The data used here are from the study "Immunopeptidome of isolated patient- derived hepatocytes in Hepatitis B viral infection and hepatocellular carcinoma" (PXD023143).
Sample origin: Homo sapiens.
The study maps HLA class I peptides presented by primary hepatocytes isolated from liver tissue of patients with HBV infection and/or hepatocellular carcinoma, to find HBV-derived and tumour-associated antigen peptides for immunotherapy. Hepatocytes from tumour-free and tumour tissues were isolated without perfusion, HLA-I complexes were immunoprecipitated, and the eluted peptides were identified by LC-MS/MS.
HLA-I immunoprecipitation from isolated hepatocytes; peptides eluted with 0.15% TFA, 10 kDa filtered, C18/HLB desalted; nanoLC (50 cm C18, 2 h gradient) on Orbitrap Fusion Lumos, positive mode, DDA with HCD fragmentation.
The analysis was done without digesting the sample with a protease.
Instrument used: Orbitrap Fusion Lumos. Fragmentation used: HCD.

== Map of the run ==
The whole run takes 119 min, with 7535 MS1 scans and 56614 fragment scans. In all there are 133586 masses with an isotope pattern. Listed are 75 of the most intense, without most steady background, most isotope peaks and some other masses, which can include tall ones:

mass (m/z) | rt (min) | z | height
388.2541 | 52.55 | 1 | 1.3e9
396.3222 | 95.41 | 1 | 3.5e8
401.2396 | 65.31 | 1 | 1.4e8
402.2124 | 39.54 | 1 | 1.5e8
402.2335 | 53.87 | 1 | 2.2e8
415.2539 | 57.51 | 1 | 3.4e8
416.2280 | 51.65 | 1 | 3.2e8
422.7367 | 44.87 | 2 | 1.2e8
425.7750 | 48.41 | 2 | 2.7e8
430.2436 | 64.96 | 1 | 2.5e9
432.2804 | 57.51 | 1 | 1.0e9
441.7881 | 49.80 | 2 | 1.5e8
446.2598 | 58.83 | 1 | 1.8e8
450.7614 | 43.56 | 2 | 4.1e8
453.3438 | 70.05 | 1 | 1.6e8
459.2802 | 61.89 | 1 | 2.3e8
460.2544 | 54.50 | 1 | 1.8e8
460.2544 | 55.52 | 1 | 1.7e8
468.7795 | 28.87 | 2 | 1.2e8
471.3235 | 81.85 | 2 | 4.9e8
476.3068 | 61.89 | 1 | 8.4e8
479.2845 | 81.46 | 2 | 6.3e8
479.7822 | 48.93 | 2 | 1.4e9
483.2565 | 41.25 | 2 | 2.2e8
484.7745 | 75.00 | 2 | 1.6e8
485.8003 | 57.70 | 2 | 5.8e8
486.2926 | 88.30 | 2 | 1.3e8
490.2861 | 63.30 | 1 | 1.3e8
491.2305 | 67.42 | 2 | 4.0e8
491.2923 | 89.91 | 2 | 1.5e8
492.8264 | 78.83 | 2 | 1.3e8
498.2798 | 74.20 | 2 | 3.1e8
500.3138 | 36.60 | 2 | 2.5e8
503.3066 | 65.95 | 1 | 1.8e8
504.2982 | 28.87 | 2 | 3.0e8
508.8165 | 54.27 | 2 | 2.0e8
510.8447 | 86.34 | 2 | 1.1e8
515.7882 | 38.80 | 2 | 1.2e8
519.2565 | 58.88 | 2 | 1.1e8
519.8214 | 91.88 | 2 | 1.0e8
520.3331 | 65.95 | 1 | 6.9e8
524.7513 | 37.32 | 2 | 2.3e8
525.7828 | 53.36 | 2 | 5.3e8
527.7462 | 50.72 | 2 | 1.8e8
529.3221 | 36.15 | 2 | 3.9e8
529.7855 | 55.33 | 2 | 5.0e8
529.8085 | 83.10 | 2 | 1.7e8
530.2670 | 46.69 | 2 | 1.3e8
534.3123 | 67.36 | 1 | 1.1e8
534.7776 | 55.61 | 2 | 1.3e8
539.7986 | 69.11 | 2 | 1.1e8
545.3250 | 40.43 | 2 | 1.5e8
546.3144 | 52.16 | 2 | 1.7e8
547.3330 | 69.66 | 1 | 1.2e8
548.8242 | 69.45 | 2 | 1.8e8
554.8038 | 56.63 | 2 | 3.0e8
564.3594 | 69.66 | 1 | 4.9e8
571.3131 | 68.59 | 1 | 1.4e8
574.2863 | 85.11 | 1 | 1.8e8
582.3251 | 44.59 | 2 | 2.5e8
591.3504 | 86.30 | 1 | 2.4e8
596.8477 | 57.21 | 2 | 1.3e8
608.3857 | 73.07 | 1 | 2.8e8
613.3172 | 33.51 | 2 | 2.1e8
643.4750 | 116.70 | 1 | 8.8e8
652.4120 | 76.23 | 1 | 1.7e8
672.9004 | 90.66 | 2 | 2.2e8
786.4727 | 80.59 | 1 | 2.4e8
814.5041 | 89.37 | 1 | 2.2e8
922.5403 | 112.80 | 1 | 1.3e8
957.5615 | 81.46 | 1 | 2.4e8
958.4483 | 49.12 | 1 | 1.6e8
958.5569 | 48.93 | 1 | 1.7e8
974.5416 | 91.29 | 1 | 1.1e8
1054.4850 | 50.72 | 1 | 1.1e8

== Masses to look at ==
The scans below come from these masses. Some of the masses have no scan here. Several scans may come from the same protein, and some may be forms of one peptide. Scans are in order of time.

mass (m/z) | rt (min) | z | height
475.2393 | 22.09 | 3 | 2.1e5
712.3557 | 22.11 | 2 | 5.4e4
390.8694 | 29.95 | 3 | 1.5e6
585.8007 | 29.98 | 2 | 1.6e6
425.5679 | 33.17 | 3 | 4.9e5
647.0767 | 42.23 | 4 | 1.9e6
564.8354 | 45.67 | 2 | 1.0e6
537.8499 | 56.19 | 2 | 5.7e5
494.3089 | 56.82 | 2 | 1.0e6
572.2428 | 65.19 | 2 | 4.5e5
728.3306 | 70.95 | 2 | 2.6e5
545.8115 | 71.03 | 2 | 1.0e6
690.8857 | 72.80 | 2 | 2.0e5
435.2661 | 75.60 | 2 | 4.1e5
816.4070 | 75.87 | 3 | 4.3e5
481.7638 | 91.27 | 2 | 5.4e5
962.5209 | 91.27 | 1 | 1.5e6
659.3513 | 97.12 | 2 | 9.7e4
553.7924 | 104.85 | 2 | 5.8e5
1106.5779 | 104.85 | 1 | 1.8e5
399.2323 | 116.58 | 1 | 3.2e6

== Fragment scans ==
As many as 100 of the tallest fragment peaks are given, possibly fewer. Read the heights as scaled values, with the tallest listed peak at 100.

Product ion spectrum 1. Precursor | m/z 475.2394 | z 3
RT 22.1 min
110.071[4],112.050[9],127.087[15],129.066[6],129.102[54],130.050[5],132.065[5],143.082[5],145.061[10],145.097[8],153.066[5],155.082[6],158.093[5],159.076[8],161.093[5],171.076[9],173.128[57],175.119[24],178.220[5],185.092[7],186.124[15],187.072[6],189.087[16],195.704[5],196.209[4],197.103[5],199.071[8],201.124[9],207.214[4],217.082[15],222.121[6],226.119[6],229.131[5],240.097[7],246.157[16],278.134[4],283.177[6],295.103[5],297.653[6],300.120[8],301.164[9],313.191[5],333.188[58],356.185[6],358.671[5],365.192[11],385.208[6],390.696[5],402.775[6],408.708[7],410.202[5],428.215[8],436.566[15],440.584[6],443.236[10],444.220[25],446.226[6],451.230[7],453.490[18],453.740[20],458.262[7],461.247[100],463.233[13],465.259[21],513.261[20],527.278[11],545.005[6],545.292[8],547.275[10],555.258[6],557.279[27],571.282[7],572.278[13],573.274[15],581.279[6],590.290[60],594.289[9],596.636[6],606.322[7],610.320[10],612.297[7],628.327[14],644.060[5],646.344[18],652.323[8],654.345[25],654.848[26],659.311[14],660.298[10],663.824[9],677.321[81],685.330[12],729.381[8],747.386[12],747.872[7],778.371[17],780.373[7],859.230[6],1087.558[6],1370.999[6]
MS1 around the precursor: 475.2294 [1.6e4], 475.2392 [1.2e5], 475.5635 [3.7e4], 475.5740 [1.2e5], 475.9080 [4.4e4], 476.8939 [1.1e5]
Suggested sequence: SLKESTTSEQSAR (very strong)
Labelled peaks: 158.093 [y1-NH3] | 159.076 [internal SA] | 161.093 [internal ST-CO] | 171.076 [internal ST-H2O] | 173.128 [a2] | 175.119 [y1] | 189.087 [internal ST] | 199.071 [internal ES-H2O] | 201.124 [b2] | 217.082 [internal ES] | 222.121 [y4-H2O²⁺] | 229.131 [y2-NH3] | 246.157 [y2] | 333.188 [y3] | 365.192 [b7-H2O²⁺] | 408.708 [b8-H2O²⁺] | 443.236 [y4-H2O] | 444.220 [y4-NH3] | 446.226 [y12³⁺] | 458.262 [b4] | 461.247 [y4] | 527.278 [b5-H2O] | 545.292 [b5] | 572.278 [y5-H2O] | 590.290 [y5] | 612.297 [y11²⁺] | 628.327 [b6-H2O] | 646.344 [b6] | 659.311 [y6-H2O] | 660.298 [y6-NH3] | 677.321 [y6] | 729.381 [b7-H2O] | 747.386 [b7] | 778.371 [y7]

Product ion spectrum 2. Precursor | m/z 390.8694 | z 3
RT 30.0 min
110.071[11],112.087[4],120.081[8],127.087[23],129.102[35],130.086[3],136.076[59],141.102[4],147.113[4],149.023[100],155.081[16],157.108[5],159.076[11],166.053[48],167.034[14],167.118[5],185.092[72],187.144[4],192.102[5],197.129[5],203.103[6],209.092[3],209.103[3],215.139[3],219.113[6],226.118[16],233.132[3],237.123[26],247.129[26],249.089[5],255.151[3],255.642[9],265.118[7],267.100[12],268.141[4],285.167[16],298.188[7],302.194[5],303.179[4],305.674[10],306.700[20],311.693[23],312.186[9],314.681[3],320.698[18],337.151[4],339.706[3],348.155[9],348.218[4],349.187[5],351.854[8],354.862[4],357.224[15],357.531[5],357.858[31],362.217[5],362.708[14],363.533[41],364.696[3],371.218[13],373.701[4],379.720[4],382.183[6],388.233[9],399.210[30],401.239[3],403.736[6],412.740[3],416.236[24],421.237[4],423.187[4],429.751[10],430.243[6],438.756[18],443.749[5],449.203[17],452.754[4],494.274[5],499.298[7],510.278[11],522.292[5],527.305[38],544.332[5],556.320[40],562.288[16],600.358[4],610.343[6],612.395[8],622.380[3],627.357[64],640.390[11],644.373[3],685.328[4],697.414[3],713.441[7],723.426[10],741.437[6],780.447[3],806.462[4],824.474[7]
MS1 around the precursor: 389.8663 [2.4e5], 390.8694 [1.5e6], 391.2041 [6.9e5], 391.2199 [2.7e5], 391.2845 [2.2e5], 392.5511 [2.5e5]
Suggested sequence: RQNKLTYTM[+15.9949] (very strong)
Labelled peaks: 112.087 [R-NH3 immonium] | 136.076 [Y immonium] | 166.053 [y1] | 203.103 [y2-CH4SO] | 249.089 [y2-H2O] | 255.151 [b4-H2O²⁺] | 255.642 [b4-NH3²⁺] | 267.100 [y2] | 268.141 [b2-NH3] | 285.167 [b2] | 311.693 [b5-H2O²⁺] | 312.186 [b5-NH3²⁺] | 320.698 [b5²⁺] | 362.217 [b6-H2O²⁺] | 362.708 [b6-NH3²⁺] | 371.218 [b6²⁺] | 382.183 [b3-NH3] | 399.210 [b3] | 443.749 [b7-H2O²⁺] | 452.754 [b7²⁺] | 494.274 [b8-H2O²⁺] | 510.278 [b4-NH3] | 527.305 [b4] | 612.395 [a5] | 622.380 [b5-H2O] | 640.390 [b5] | 713.441 [a6] | 723.426 [b6-H2O] | 741.437 [b6]

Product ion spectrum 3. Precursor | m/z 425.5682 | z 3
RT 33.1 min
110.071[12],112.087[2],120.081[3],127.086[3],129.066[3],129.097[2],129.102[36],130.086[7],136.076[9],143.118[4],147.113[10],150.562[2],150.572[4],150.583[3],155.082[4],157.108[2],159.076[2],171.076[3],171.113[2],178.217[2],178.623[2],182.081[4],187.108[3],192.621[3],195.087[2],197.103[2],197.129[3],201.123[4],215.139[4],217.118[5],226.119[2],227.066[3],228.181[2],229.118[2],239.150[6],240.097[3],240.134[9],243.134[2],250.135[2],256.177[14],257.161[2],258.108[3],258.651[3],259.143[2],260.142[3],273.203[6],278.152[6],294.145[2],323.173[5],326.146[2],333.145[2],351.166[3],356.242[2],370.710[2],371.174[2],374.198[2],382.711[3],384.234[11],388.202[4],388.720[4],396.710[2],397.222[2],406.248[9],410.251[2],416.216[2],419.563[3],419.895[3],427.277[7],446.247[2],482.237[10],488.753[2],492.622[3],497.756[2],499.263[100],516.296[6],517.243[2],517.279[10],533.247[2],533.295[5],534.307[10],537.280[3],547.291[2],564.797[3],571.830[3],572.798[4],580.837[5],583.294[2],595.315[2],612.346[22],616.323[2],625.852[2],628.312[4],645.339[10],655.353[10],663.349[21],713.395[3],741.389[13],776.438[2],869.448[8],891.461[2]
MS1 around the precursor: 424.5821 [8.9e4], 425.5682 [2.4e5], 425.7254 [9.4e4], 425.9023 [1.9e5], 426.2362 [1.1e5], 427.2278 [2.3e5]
Suggested sequence: RVQDLEQKMK (very strong)
Labelled peaks: 112.087 [R-NH3 immonium] | 120.081 [b2-NH3²⁺] | 129.102 [y1-H2O] | 130.086 [y1-NH3] | 147.113 [y1] | 192.621 [b3²⁺] | 201.123 [internal DL-CO] | 215.139 [internal LE-CO] | 228.181 [a2] | 229.118 [internal DL] | 239.150 [b2-NH3] | 240.097 [internal EQ-H2O] | 243.134 [internal LE] | 250.135 [b4²⁺] | 256.177 [b2] | 257.161 [internal QK] | 258.108 [internal EQ] | 259.143 [y4-NH3²⁺] | 260.142 [y2-H2O] | 278.152 [y2] | 323.173 [y5-H2O²⁺] | 356.242 [a3] | 384.234 [b3] | 388.202 [internal QKM] | 388.720 [y6²⁺] | 406.248 [y3] | 419.563 [p-H2O³⁺] | 419.895 [p-NH3³⁺] | 482.237 [b4-NH3] | 499.263 [b4] | 516.296 [y4-H2O] | 517.243 [internal EQKM] | 517.279 [y4-NH3] | 534.307 [y4] | 564.797 [b9²⁺] | 595.315 [b5-NH3] | 612.346 [b5] | 645.339 [y5-H2O] | 663.349 [y5] | 713.395 [a6] | 741.389 [b6] | 776.438 [y6] | 869.448 [b7] | 891.461 [y7]

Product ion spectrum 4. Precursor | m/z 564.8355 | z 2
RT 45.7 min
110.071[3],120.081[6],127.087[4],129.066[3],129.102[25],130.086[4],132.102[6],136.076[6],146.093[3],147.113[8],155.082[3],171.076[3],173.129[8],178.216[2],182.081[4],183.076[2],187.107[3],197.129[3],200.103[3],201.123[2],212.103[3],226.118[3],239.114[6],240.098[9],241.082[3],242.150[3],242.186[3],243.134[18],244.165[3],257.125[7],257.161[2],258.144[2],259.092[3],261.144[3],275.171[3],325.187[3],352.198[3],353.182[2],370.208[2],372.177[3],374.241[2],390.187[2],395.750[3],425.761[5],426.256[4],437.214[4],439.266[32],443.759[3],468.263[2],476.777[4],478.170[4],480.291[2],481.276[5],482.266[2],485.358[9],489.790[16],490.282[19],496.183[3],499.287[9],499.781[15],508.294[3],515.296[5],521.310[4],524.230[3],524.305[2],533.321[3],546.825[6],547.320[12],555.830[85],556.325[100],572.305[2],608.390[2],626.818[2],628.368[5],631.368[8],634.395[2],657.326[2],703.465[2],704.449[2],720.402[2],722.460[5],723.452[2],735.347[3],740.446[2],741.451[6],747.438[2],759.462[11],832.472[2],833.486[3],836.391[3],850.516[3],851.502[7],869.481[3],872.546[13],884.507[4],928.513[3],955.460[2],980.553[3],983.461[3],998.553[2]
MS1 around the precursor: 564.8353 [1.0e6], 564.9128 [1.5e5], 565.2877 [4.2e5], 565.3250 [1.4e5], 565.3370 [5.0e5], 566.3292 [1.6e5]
Suggested sequence: QQLKKLEEL (weak); alternatively QQIKKLEEL (weak)
These differ only by I and L, which have the same mass.
Labelled peaks (first sequence): 132.102 [y1] | 239.114 [b2-H2O] | 240.098 [b2-NH3] | 241.082 [internal EE-H2O] | 242.150 [internal QL] | 242.186 [internal LK] | 243.134 [y2-H2O] | 257.125 [b2] | 259.092 [internal EE] | 261.144 [y2] | 352.198 [b3-H2O] | 353.182 [b3-NH3] | 370.208 [b3] | 372.177 [y3-H2O] | 390.187 [y3] | 425.761 [b7-H2O²⁺] | 426.256 [b7-NH3²⁺] | 480.291 [b4-H2O] | 481.276 [b4-NH3] | 490.282 [b8-H2O²⁺] | 499.287 [b8²⁺] | 555.830 [p-H2O²⁺] | 556.325 [p-NH3²⁺] | 608.390 [b5-H2O] | 631.368 [y5] | 722.460 [b6-NH3] | 741.451 [y6-H2O] | 759.462 [y6] | 850.516 [b7-H2O] | 851.502 [b7-NH3] | 872.546 [y7]

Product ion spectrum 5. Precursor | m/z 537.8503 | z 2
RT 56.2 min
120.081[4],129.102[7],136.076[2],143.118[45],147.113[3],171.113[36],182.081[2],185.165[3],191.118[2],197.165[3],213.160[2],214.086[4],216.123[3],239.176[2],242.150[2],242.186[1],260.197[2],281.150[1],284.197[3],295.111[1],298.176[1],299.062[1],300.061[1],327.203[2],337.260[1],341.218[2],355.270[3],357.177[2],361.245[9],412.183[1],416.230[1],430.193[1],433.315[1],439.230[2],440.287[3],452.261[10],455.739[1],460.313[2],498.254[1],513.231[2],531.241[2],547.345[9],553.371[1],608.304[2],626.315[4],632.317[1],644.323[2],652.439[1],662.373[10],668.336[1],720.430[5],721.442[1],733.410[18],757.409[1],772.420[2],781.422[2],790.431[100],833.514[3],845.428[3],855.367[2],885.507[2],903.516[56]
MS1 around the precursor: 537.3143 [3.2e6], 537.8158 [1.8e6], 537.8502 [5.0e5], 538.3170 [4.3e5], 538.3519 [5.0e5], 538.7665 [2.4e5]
Suggested sequence: KIIPTKIVY (strong)
Labelled peaks: 136.076 [Y immonium] | 182.081 [y1] | 242.186 [b2] | 281.150 [y2] | 337.260 [b3-H2O] | 355.270 [b3] | 553.371 [b5] | 720.430 [y6] | 833.514 [y7]
Probable second peptide in the scan: AVIGADSVTLK, 2+, precursor 537.31. Ions: 147.113 [y1] | 171.113 [b2] | 260.197 [y2] | 284.197 [b3] | 341.218 [b4] | 361.245 [y3] | 460.313 [y4] | 547.345 [y5] | 662.373 [y6] | 733.410 [y7] | 790.431 [y8] | 903.516 [y9]

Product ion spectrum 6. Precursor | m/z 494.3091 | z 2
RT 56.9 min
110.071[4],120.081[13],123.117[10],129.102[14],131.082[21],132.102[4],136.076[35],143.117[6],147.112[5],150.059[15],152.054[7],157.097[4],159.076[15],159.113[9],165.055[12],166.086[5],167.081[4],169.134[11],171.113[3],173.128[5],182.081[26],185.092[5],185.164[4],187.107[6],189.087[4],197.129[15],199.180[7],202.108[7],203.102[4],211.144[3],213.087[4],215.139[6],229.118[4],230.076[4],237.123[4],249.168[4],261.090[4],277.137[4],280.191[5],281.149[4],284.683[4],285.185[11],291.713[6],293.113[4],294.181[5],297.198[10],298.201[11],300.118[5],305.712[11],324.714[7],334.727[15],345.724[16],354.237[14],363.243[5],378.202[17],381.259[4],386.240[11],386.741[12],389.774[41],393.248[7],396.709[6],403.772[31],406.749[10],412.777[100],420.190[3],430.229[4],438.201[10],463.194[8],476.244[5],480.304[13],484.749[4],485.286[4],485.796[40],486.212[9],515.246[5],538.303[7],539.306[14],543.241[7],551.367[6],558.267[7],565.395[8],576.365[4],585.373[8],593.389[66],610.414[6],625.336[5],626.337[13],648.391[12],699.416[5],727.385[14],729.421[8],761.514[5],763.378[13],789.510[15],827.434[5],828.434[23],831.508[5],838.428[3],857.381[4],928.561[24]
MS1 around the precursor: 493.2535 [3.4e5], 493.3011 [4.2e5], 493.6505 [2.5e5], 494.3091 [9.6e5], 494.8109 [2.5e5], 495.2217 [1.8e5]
Suggested sequence: RARLLPVY (strong)
Labelled peaks: 136.076 [Y immonium] | 182.081 [y1] | 249.168 [b4²⁺] | 281.149 [y2] | 297.198 [b5-NH3²⁺] | 305.712 [b5²⁺] | 345.724 [b6-NH3²⁺] | 354.237 [b6²⁺] | 378.202 [y3] | 403.772 [b7²⁺] | 480.304 [b4-NH3] | 485.796 [p-NH3²⁺] | 593.389 [b5-NH3] | 610.414 [b5] | 789.510 [b7-NH3] | 831.508 [y7]

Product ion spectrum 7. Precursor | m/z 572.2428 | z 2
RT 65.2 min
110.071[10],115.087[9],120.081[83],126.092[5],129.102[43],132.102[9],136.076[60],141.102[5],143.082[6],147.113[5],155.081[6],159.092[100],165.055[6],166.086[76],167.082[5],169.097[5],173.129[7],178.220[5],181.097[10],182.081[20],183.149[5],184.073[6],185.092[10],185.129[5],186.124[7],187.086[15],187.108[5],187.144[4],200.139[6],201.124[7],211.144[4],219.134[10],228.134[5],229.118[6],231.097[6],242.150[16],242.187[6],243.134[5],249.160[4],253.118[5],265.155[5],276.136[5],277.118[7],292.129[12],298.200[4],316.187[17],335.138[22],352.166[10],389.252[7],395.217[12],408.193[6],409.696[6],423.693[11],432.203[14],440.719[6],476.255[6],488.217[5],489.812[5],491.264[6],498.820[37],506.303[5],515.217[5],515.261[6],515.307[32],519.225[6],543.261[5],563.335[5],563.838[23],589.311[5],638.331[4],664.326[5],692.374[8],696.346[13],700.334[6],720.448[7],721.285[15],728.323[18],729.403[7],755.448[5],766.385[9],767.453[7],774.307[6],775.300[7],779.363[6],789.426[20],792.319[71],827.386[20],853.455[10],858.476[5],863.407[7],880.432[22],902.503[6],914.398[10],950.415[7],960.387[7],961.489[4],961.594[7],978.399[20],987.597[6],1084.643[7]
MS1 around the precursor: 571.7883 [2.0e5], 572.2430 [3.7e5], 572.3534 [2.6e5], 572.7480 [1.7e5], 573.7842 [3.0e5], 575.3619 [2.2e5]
Suggested sequence: KM[+15.9949]NESDAWF (very strong)
Labelled peaks: 120.081 [F immonium] | 159.092 [W immonium] | 166.086 [y1] | 276.136 [b2] | 352.166 [y2] | 519.225 [b4] | 721.285 [b6] | 728.323 [b7-CH4SO] | 774.307 [b7-H2O] | 775.300 [b7-NH3] | 792.319 [b7] | 914.398 [b8-CH4SO] | 960.387 [b8-H2O] | 978.399 [b8]

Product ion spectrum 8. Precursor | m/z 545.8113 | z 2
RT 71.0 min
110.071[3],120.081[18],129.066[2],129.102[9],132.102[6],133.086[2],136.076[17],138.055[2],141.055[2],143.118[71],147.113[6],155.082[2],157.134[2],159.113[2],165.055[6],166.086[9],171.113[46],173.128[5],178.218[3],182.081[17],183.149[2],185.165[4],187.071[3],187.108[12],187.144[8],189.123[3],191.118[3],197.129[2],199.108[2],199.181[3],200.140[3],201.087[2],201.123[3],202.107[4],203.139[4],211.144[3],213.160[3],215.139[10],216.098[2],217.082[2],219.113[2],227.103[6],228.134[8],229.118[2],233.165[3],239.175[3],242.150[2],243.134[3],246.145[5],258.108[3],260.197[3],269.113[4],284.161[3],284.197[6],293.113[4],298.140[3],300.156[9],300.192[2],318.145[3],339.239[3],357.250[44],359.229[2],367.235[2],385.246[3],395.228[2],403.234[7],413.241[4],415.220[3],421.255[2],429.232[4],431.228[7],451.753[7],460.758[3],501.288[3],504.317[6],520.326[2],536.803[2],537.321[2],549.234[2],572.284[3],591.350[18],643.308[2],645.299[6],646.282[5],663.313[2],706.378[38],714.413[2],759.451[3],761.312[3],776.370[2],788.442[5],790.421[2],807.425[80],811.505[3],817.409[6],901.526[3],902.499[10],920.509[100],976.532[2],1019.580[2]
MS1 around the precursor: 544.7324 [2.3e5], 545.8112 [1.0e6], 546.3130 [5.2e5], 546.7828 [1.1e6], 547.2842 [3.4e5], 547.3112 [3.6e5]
Suggested sequence: AVLTDSFPLK (very strong)
Labelled peaks: 120.081 [F immonium] | 129.102 [y1-H2O] | 143.118 [a2] | 147.113 [y1] | 171.113 [b2] | 183.149 [internal PL-CO] | 185.165 [internal VL-CO] | 187.144 [internal LT-CO] | 197.129 [internal LT-H2O] | 211.144 [internal PL] | 213.160 [internal VL] | 215.139 [internal LT] | 217.082 [internal TD] | 260.197 [y2] | 284.197 [b3] | 339.239 [y3-H2O] | 357.250 [y3] | 367.235 [b4-H2O] | 385.246 [b4] | 429.232 [internal VLTD] | 451.753 [y8-H2O²⁺] | 460.758 [y8²⁺] | 501.288 [y9-H2O²⁺] | 504.317 [y4] | 536.803 [p-H2O²⁺] | 591.350 [y5] | 706.378 [y6] | 807.425 [y7] | 902.499 [y8-H2O] | 920.509 [y8] | 1019.580 [y9]

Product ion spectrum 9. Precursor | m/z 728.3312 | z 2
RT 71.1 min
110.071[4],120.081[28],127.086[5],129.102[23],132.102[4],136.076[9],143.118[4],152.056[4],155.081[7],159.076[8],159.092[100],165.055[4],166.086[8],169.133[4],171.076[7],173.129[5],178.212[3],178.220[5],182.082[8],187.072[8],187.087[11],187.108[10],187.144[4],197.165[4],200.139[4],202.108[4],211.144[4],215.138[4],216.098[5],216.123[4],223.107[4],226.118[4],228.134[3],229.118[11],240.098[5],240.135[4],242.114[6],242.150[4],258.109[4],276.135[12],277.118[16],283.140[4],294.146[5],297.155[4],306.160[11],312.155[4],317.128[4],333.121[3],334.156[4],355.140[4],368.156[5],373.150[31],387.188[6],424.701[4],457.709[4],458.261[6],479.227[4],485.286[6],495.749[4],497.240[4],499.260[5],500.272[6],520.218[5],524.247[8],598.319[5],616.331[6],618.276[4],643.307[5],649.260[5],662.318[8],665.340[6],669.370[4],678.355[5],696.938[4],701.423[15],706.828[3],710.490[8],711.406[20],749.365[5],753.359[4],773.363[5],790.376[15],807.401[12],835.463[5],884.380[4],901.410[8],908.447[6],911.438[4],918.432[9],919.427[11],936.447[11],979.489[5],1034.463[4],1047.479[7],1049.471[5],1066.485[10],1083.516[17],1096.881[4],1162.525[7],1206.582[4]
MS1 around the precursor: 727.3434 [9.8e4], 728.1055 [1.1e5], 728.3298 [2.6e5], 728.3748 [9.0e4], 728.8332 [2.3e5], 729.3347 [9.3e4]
Suggested sequence: DAWFEEKQQQF (very strong)
Labelled peaks: 120.081 [F immonium] | 159.076 [a2] | 159.092 [W immonium] | 166.086 [y1] | 187.072 [b2] | 276.135 [y2-H2O] | 277.118 [y2-NH3] | 294.146 [y2] | 306.160 [internal WF-CO] | 334.156 [internal WF] | 355.140 [b3-H2O] | 373.150 [b3] | 387.188 [internal EEK] | 520.218 [b4] | 649.260 [b5] | 678.355 [y5] | 790.376 [y6-NH3] | 807.401 [y6] | 918.432 [y7-H2O] | 919.427 [y7-NH3] | 936.447 [y7] | 1034.463 [b8] | 1066.485 [y8-NH3] | 1083.516 [y8] | 1162.525 [b9]

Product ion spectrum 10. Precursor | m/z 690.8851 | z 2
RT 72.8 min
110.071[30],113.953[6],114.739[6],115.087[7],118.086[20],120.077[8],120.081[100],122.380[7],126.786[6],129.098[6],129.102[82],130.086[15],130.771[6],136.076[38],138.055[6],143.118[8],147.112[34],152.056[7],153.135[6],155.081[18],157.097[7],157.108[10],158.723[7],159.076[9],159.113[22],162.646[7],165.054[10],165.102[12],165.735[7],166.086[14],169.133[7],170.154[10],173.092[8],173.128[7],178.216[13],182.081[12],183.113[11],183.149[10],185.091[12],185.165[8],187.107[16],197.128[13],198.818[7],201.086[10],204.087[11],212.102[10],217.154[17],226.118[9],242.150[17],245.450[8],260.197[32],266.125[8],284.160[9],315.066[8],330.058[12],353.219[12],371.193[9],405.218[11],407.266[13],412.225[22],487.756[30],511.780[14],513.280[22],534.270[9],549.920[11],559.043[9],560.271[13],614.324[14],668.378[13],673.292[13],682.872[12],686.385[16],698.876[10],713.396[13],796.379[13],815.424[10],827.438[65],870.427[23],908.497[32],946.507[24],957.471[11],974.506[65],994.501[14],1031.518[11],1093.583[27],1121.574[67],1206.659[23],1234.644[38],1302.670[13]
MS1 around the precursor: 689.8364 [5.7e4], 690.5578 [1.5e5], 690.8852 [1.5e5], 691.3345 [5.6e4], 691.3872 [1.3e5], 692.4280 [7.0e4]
Suggested sequence: RQLDTVNFFLK (very strong)
Labelled peaks: 120.081 [F immonium] | 129.102 [y1-H2O] | 130.086 [y1-NH3] | 147.112 [y1] | 260.197 [y2] | 405.218 [b7-H2O²⁺] | 407.266 [y3] | 487.756 [b8²⁺] | 513.280 [b4] | 614.324 [b5] | 668.378 [y5] | 713.396 [b6] | 827.438 [b7] | 946.507 [a8] | 957.471 [b8-NH3] | 974.506 [b8] | 1093.583 [a9] | 1121.574 [b9] | 1206.659 [y10-H2O] | 1234.644 [b10]

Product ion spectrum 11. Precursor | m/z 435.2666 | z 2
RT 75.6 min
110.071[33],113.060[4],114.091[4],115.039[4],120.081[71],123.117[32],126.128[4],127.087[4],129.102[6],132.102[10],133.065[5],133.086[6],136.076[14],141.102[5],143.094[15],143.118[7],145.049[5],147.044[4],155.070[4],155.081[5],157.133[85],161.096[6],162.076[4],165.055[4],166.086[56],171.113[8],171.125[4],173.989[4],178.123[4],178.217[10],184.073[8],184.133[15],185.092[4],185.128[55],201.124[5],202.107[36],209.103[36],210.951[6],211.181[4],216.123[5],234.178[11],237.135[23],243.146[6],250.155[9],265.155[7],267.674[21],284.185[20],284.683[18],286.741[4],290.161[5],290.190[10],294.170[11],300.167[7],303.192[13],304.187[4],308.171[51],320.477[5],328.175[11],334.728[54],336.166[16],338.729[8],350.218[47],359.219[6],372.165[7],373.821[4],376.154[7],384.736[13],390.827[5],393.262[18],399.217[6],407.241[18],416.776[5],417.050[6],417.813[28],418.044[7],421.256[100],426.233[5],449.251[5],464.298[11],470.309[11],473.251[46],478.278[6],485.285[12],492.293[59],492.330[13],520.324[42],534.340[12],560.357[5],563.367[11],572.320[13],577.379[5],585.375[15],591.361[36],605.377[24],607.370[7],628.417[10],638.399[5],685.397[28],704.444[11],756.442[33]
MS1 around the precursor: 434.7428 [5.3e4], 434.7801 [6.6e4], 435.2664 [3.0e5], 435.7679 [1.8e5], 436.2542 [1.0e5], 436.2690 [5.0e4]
Suggested sequence: LAIVHAVF (very strong)
Labelled peaks: 110.071 [H immonium] | 120.081 [F immonium] | 157.133 [a2] | 166.086 [y1] | 185.128 [b2] | 265.155 [y2] | 267.674 [b5²⁺] | 303.192 [b6²⁺] | 308.171 [internal VHA] | 350.218 [internal IVH] | 407.241 [internal VHAV] | 421.256 [internal AIVH] | 473.251 [y4] | 534.340 [b5] | 572.320 [y5] | 577.379 [a6] | 605.377 [b6] | 685.397 [y6] | 704.444 [b7] | 756.442 [y7]

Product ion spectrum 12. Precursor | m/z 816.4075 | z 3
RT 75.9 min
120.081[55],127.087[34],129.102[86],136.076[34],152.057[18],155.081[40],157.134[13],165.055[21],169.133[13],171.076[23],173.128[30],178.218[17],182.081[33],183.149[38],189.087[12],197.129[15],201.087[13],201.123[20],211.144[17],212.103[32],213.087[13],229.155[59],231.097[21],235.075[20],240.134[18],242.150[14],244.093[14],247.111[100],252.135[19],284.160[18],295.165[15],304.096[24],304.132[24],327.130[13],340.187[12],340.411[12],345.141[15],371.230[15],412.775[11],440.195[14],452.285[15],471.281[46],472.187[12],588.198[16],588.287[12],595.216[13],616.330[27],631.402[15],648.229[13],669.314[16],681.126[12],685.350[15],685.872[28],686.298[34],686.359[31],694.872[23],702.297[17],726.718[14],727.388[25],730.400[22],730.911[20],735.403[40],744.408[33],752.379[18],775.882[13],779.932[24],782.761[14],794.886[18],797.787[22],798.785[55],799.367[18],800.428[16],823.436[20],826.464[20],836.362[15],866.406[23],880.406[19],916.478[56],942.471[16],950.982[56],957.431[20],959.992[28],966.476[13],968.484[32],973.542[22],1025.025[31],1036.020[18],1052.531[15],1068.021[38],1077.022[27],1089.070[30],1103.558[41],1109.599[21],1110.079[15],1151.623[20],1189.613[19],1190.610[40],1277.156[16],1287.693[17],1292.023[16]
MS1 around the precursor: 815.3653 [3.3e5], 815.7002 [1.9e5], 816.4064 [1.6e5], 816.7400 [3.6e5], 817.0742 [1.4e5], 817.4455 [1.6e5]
Suggested sequence: KTEEKPIFSLNTVASADSM[+15.9949]SIY (very strong)
Labelled peaks: 120.081 [F immonium] | 136.076 [Y immonium] | 182.081 [y1] | 295.165 [y2] | 345.141 [internal ASAD] | 616.330 [b5] | 685.872 [b12-H2O²⁺] | 686.359 [b12-NH3²⁺] | 694.872 [b12²⁺] | 735.403 [b13-H2O²⁺] | 744.408 [b13²⁺] | 779.932 [b14²⁺] | 823.436 [b15²⁺] | 826.464 [b7] | 916.478 [b17²⁺] | 950.982 [b18-H2O²⁺] | 959.992 [b18²⁺] | 973.542 [b8] | 1036.020 [y19-H2O²⁺] | 1068.021 [b20-H2O²⁺] | 1077.022 [b20²⁺] | 1287.693 [b11]

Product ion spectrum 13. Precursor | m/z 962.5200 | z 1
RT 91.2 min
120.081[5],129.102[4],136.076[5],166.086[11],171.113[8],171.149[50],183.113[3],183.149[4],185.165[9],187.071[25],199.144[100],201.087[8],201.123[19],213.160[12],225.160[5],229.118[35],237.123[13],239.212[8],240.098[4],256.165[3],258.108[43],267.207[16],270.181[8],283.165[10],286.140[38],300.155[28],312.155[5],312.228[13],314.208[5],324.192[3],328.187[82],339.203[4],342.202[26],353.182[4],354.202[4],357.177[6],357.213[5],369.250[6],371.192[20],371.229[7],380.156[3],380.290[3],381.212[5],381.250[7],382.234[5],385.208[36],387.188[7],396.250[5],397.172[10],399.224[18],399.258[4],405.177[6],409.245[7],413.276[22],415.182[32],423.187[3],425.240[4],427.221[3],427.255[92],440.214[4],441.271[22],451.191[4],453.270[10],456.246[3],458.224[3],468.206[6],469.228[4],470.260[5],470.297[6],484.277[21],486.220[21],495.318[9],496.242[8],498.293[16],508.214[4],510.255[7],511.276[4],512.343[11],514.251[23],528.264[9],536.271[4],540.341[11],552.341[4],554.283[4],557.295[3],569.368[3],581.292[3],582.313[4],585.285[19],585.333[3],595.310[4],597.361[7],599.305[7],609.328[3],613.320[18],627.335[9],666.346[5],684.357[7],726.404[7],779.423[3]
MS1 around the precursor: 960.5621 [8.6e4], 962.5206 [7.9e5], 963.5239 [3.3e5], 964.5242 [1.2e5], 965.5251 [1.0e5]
Suggested sequence: VVIDLGEAF (very strong)
Labelled peaks: 120.081 [F immonium] | 166.086 [y1] | 171.149 [a2] | 199.144 [b2] | 237.123 [y2] | 240.098 [internal GEA-H2O] | 258.108 [internal GEA] | 286.140 [internal DLG] | 300.155 [internal LGE] | 312.228 [b3] | 328.187 [internal VID] | 342.202 [internal IDL] | 371.192 [internal LGEA] | 399.224 [internal IDLG] | 399.258 [a4] | 405.177 [y4-H2O] | 409.245 [b4-H2O] | 415.182 [internal DLGE] | 423.187 [y4] | 427.255 [b4] | 441.271 [internal VIDL] | 512.343 [a5] | 536.271 [y5] | 540.341 [b5] | 569.368 [a6] | 597.361 [b6] | 726.404 [b7] | 779.423 [b8-H2O]

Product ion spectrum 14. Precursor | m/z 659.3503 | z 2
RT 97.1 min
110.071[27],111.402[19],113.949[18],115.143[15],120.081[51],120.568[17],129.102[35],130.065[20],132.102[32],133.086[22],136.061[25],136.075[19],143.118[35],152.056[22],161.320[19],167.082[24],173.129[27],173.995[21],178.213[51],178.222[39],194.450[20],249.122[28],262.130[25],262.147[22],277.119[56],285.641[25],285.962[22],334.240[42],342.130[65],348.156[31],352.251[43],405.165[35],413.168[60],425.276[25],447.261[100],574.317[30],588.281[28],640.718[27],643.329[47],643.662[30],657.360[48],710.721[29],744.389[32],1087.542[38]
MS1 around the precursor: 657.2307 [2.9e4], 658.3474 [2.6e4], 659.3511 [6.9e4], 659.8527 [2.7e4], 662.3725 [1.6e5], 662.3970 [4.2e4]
Suggested sequence: FEALLTPEDAVL (strong)
Labelled peaks: 120.081 [F immonium] | 132.102 [y1] | 249.122 [a2] | 277.119 [b2] | 342.130 [internal PED] | 348.156 [b3] | 413.168 [internal PEDA] | 425.276 [internal LLTP] | 574.317 [b5] | 643.329 [y6] | 657.360 [b6-H2O] | 744.389 [y7] | 1087.542 [b10]

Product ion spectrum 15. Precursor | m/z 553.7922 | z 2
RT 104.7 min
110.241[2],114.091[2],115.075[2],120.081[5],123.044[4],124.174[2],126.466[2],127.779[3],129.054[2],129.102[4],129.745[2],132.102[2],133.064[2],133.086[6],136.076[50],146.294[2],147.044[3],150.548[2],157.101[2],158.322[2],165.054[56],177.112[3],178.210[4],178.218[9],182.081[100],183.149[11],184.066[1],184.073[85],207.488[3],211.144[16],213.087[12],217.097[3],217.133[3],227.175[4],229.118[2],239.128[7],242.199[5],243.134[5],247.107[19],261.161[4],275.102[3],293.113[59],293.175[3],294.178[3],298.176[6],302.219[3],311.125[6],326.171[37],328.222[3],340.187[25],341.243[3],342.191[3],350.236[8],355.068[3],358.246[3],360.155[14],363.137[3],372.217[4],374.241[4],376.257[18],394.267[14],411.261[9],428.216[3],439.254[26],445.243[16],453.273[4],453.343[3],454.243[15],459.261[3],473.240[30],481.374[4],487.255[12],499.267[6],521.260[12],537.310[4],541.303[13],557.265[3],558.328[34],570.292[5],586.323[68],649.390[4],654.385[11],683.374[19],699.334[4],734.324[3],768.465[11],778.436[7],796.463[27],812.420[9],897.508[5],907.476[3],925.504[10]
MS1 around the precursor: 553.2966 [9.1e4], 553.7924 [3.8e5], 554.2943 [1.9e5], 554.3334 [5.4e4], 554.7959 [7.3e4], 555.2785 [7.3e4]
Suggested sequence: FPDILPLEY (very strong)
Labelled peaks: 120.081 [F immonium] | 136.076 [Y immonium] | 182.081 [y1] | 217.133 [a2] | 293.113 [y2-H2O] | 311.125 [y2] | 326.171 [internal PDI] | 340.187 [internal PLE] | 360.155 [b3] | 439.254 [internal PDIL] | 445.243 [a4] | 453.273 [internal LPLE] | 473.240 [b4] | 521.260 [y4] | 558.328 [a5] | 586.323 [b5] | 649.390 [internal PDILPL] | 683.374 [b6] | 768.465 [a7] | 796.463 [b7] | 897.508 [a8] | 925.504 [b8]

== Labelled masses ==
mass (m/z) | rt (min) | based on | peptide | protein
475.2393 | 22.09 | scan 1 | SLKESTTSEQSAR | ATP5F1C
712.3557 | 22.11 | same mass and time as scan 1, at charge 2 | SLKESTTSEQSAR | ATP5F1C
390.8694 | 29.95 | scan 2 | RQNKLTYTM[+15.9949] | SNRNP40
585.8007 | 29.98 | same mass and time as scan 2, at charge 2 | RQNKLTYTM[+15.9949] | SNRNP40
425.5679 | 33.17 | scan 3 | RVQDLEQKMK | STAT3
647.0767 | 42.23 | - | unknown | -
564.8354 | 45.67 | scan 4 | QQLKKLEEL (I or L uncertain) | STAT3 (or a close relative)
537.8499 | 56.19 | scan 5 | KIIPTKIVY | EMSY
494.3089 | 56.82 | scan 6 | RARLLPVY | ADA2
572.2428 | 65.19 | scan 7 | KM[+15.9949]NESDAWF | SNX2
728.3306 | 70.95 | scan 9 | DAWFEEKQQQF | SNX2
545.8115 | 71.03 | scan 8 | AVLTDSFPLK | TTPA
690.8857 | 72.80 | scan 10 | RQLDTVNFFLK | SPG11
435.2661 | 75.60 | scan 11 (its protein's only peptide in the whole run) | LAIVHAVF | CCR4 (or a close relative) (rests on one peptide)
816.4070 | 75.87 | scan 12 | KTEEKPIFSLNTVASADSM[+15.9949]SIY | ATP5F1C
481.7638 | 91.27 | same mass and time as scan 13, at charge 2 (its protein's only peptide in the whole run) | VVIDLGEAF | ACTR10 (rests on one peptide)
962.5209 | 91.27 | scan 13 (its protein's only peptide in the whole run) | VVIDLGEAF | ACTR10 (rests on one peptide)
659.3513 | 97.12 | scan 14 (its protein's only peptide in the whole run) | FEALLTPEDAVL | GCAT (rests on one peptide)
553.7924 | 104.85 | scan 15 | FPDILPLEY | TTPA
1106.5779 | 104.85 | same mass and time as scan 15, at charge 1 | FPDILPLEY | TTPA
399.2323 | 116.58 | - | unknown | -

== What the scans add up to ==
- Scans 1 and 12: 2 peptides of ATP synthase F(1) complex subunit gamma, mitochondrial (ATP5F1C, P36542). These scans cover residues 197-218 and 241-253 of its 298 residues.
- Scans 3 and 4: 2 peptides of Signal transducer and activator of transcription 3 (STAT3, P40763). These scans cover residues 154-163 and 279-287 of its 770 residues. 1 of the peptides could also come from a close relative.
- Scans 7 and 9: 2 peptides of Sorting nexin-2 (SNX2, O60749). These scans cover residues 298-313 of its 519 residues.
- Scans 8 and 15: 2 peptides of Alpha-tocopherol transfer protein (TTPA, P49638). These scans cover residues 181-190 and 237-245 of its 278 residues.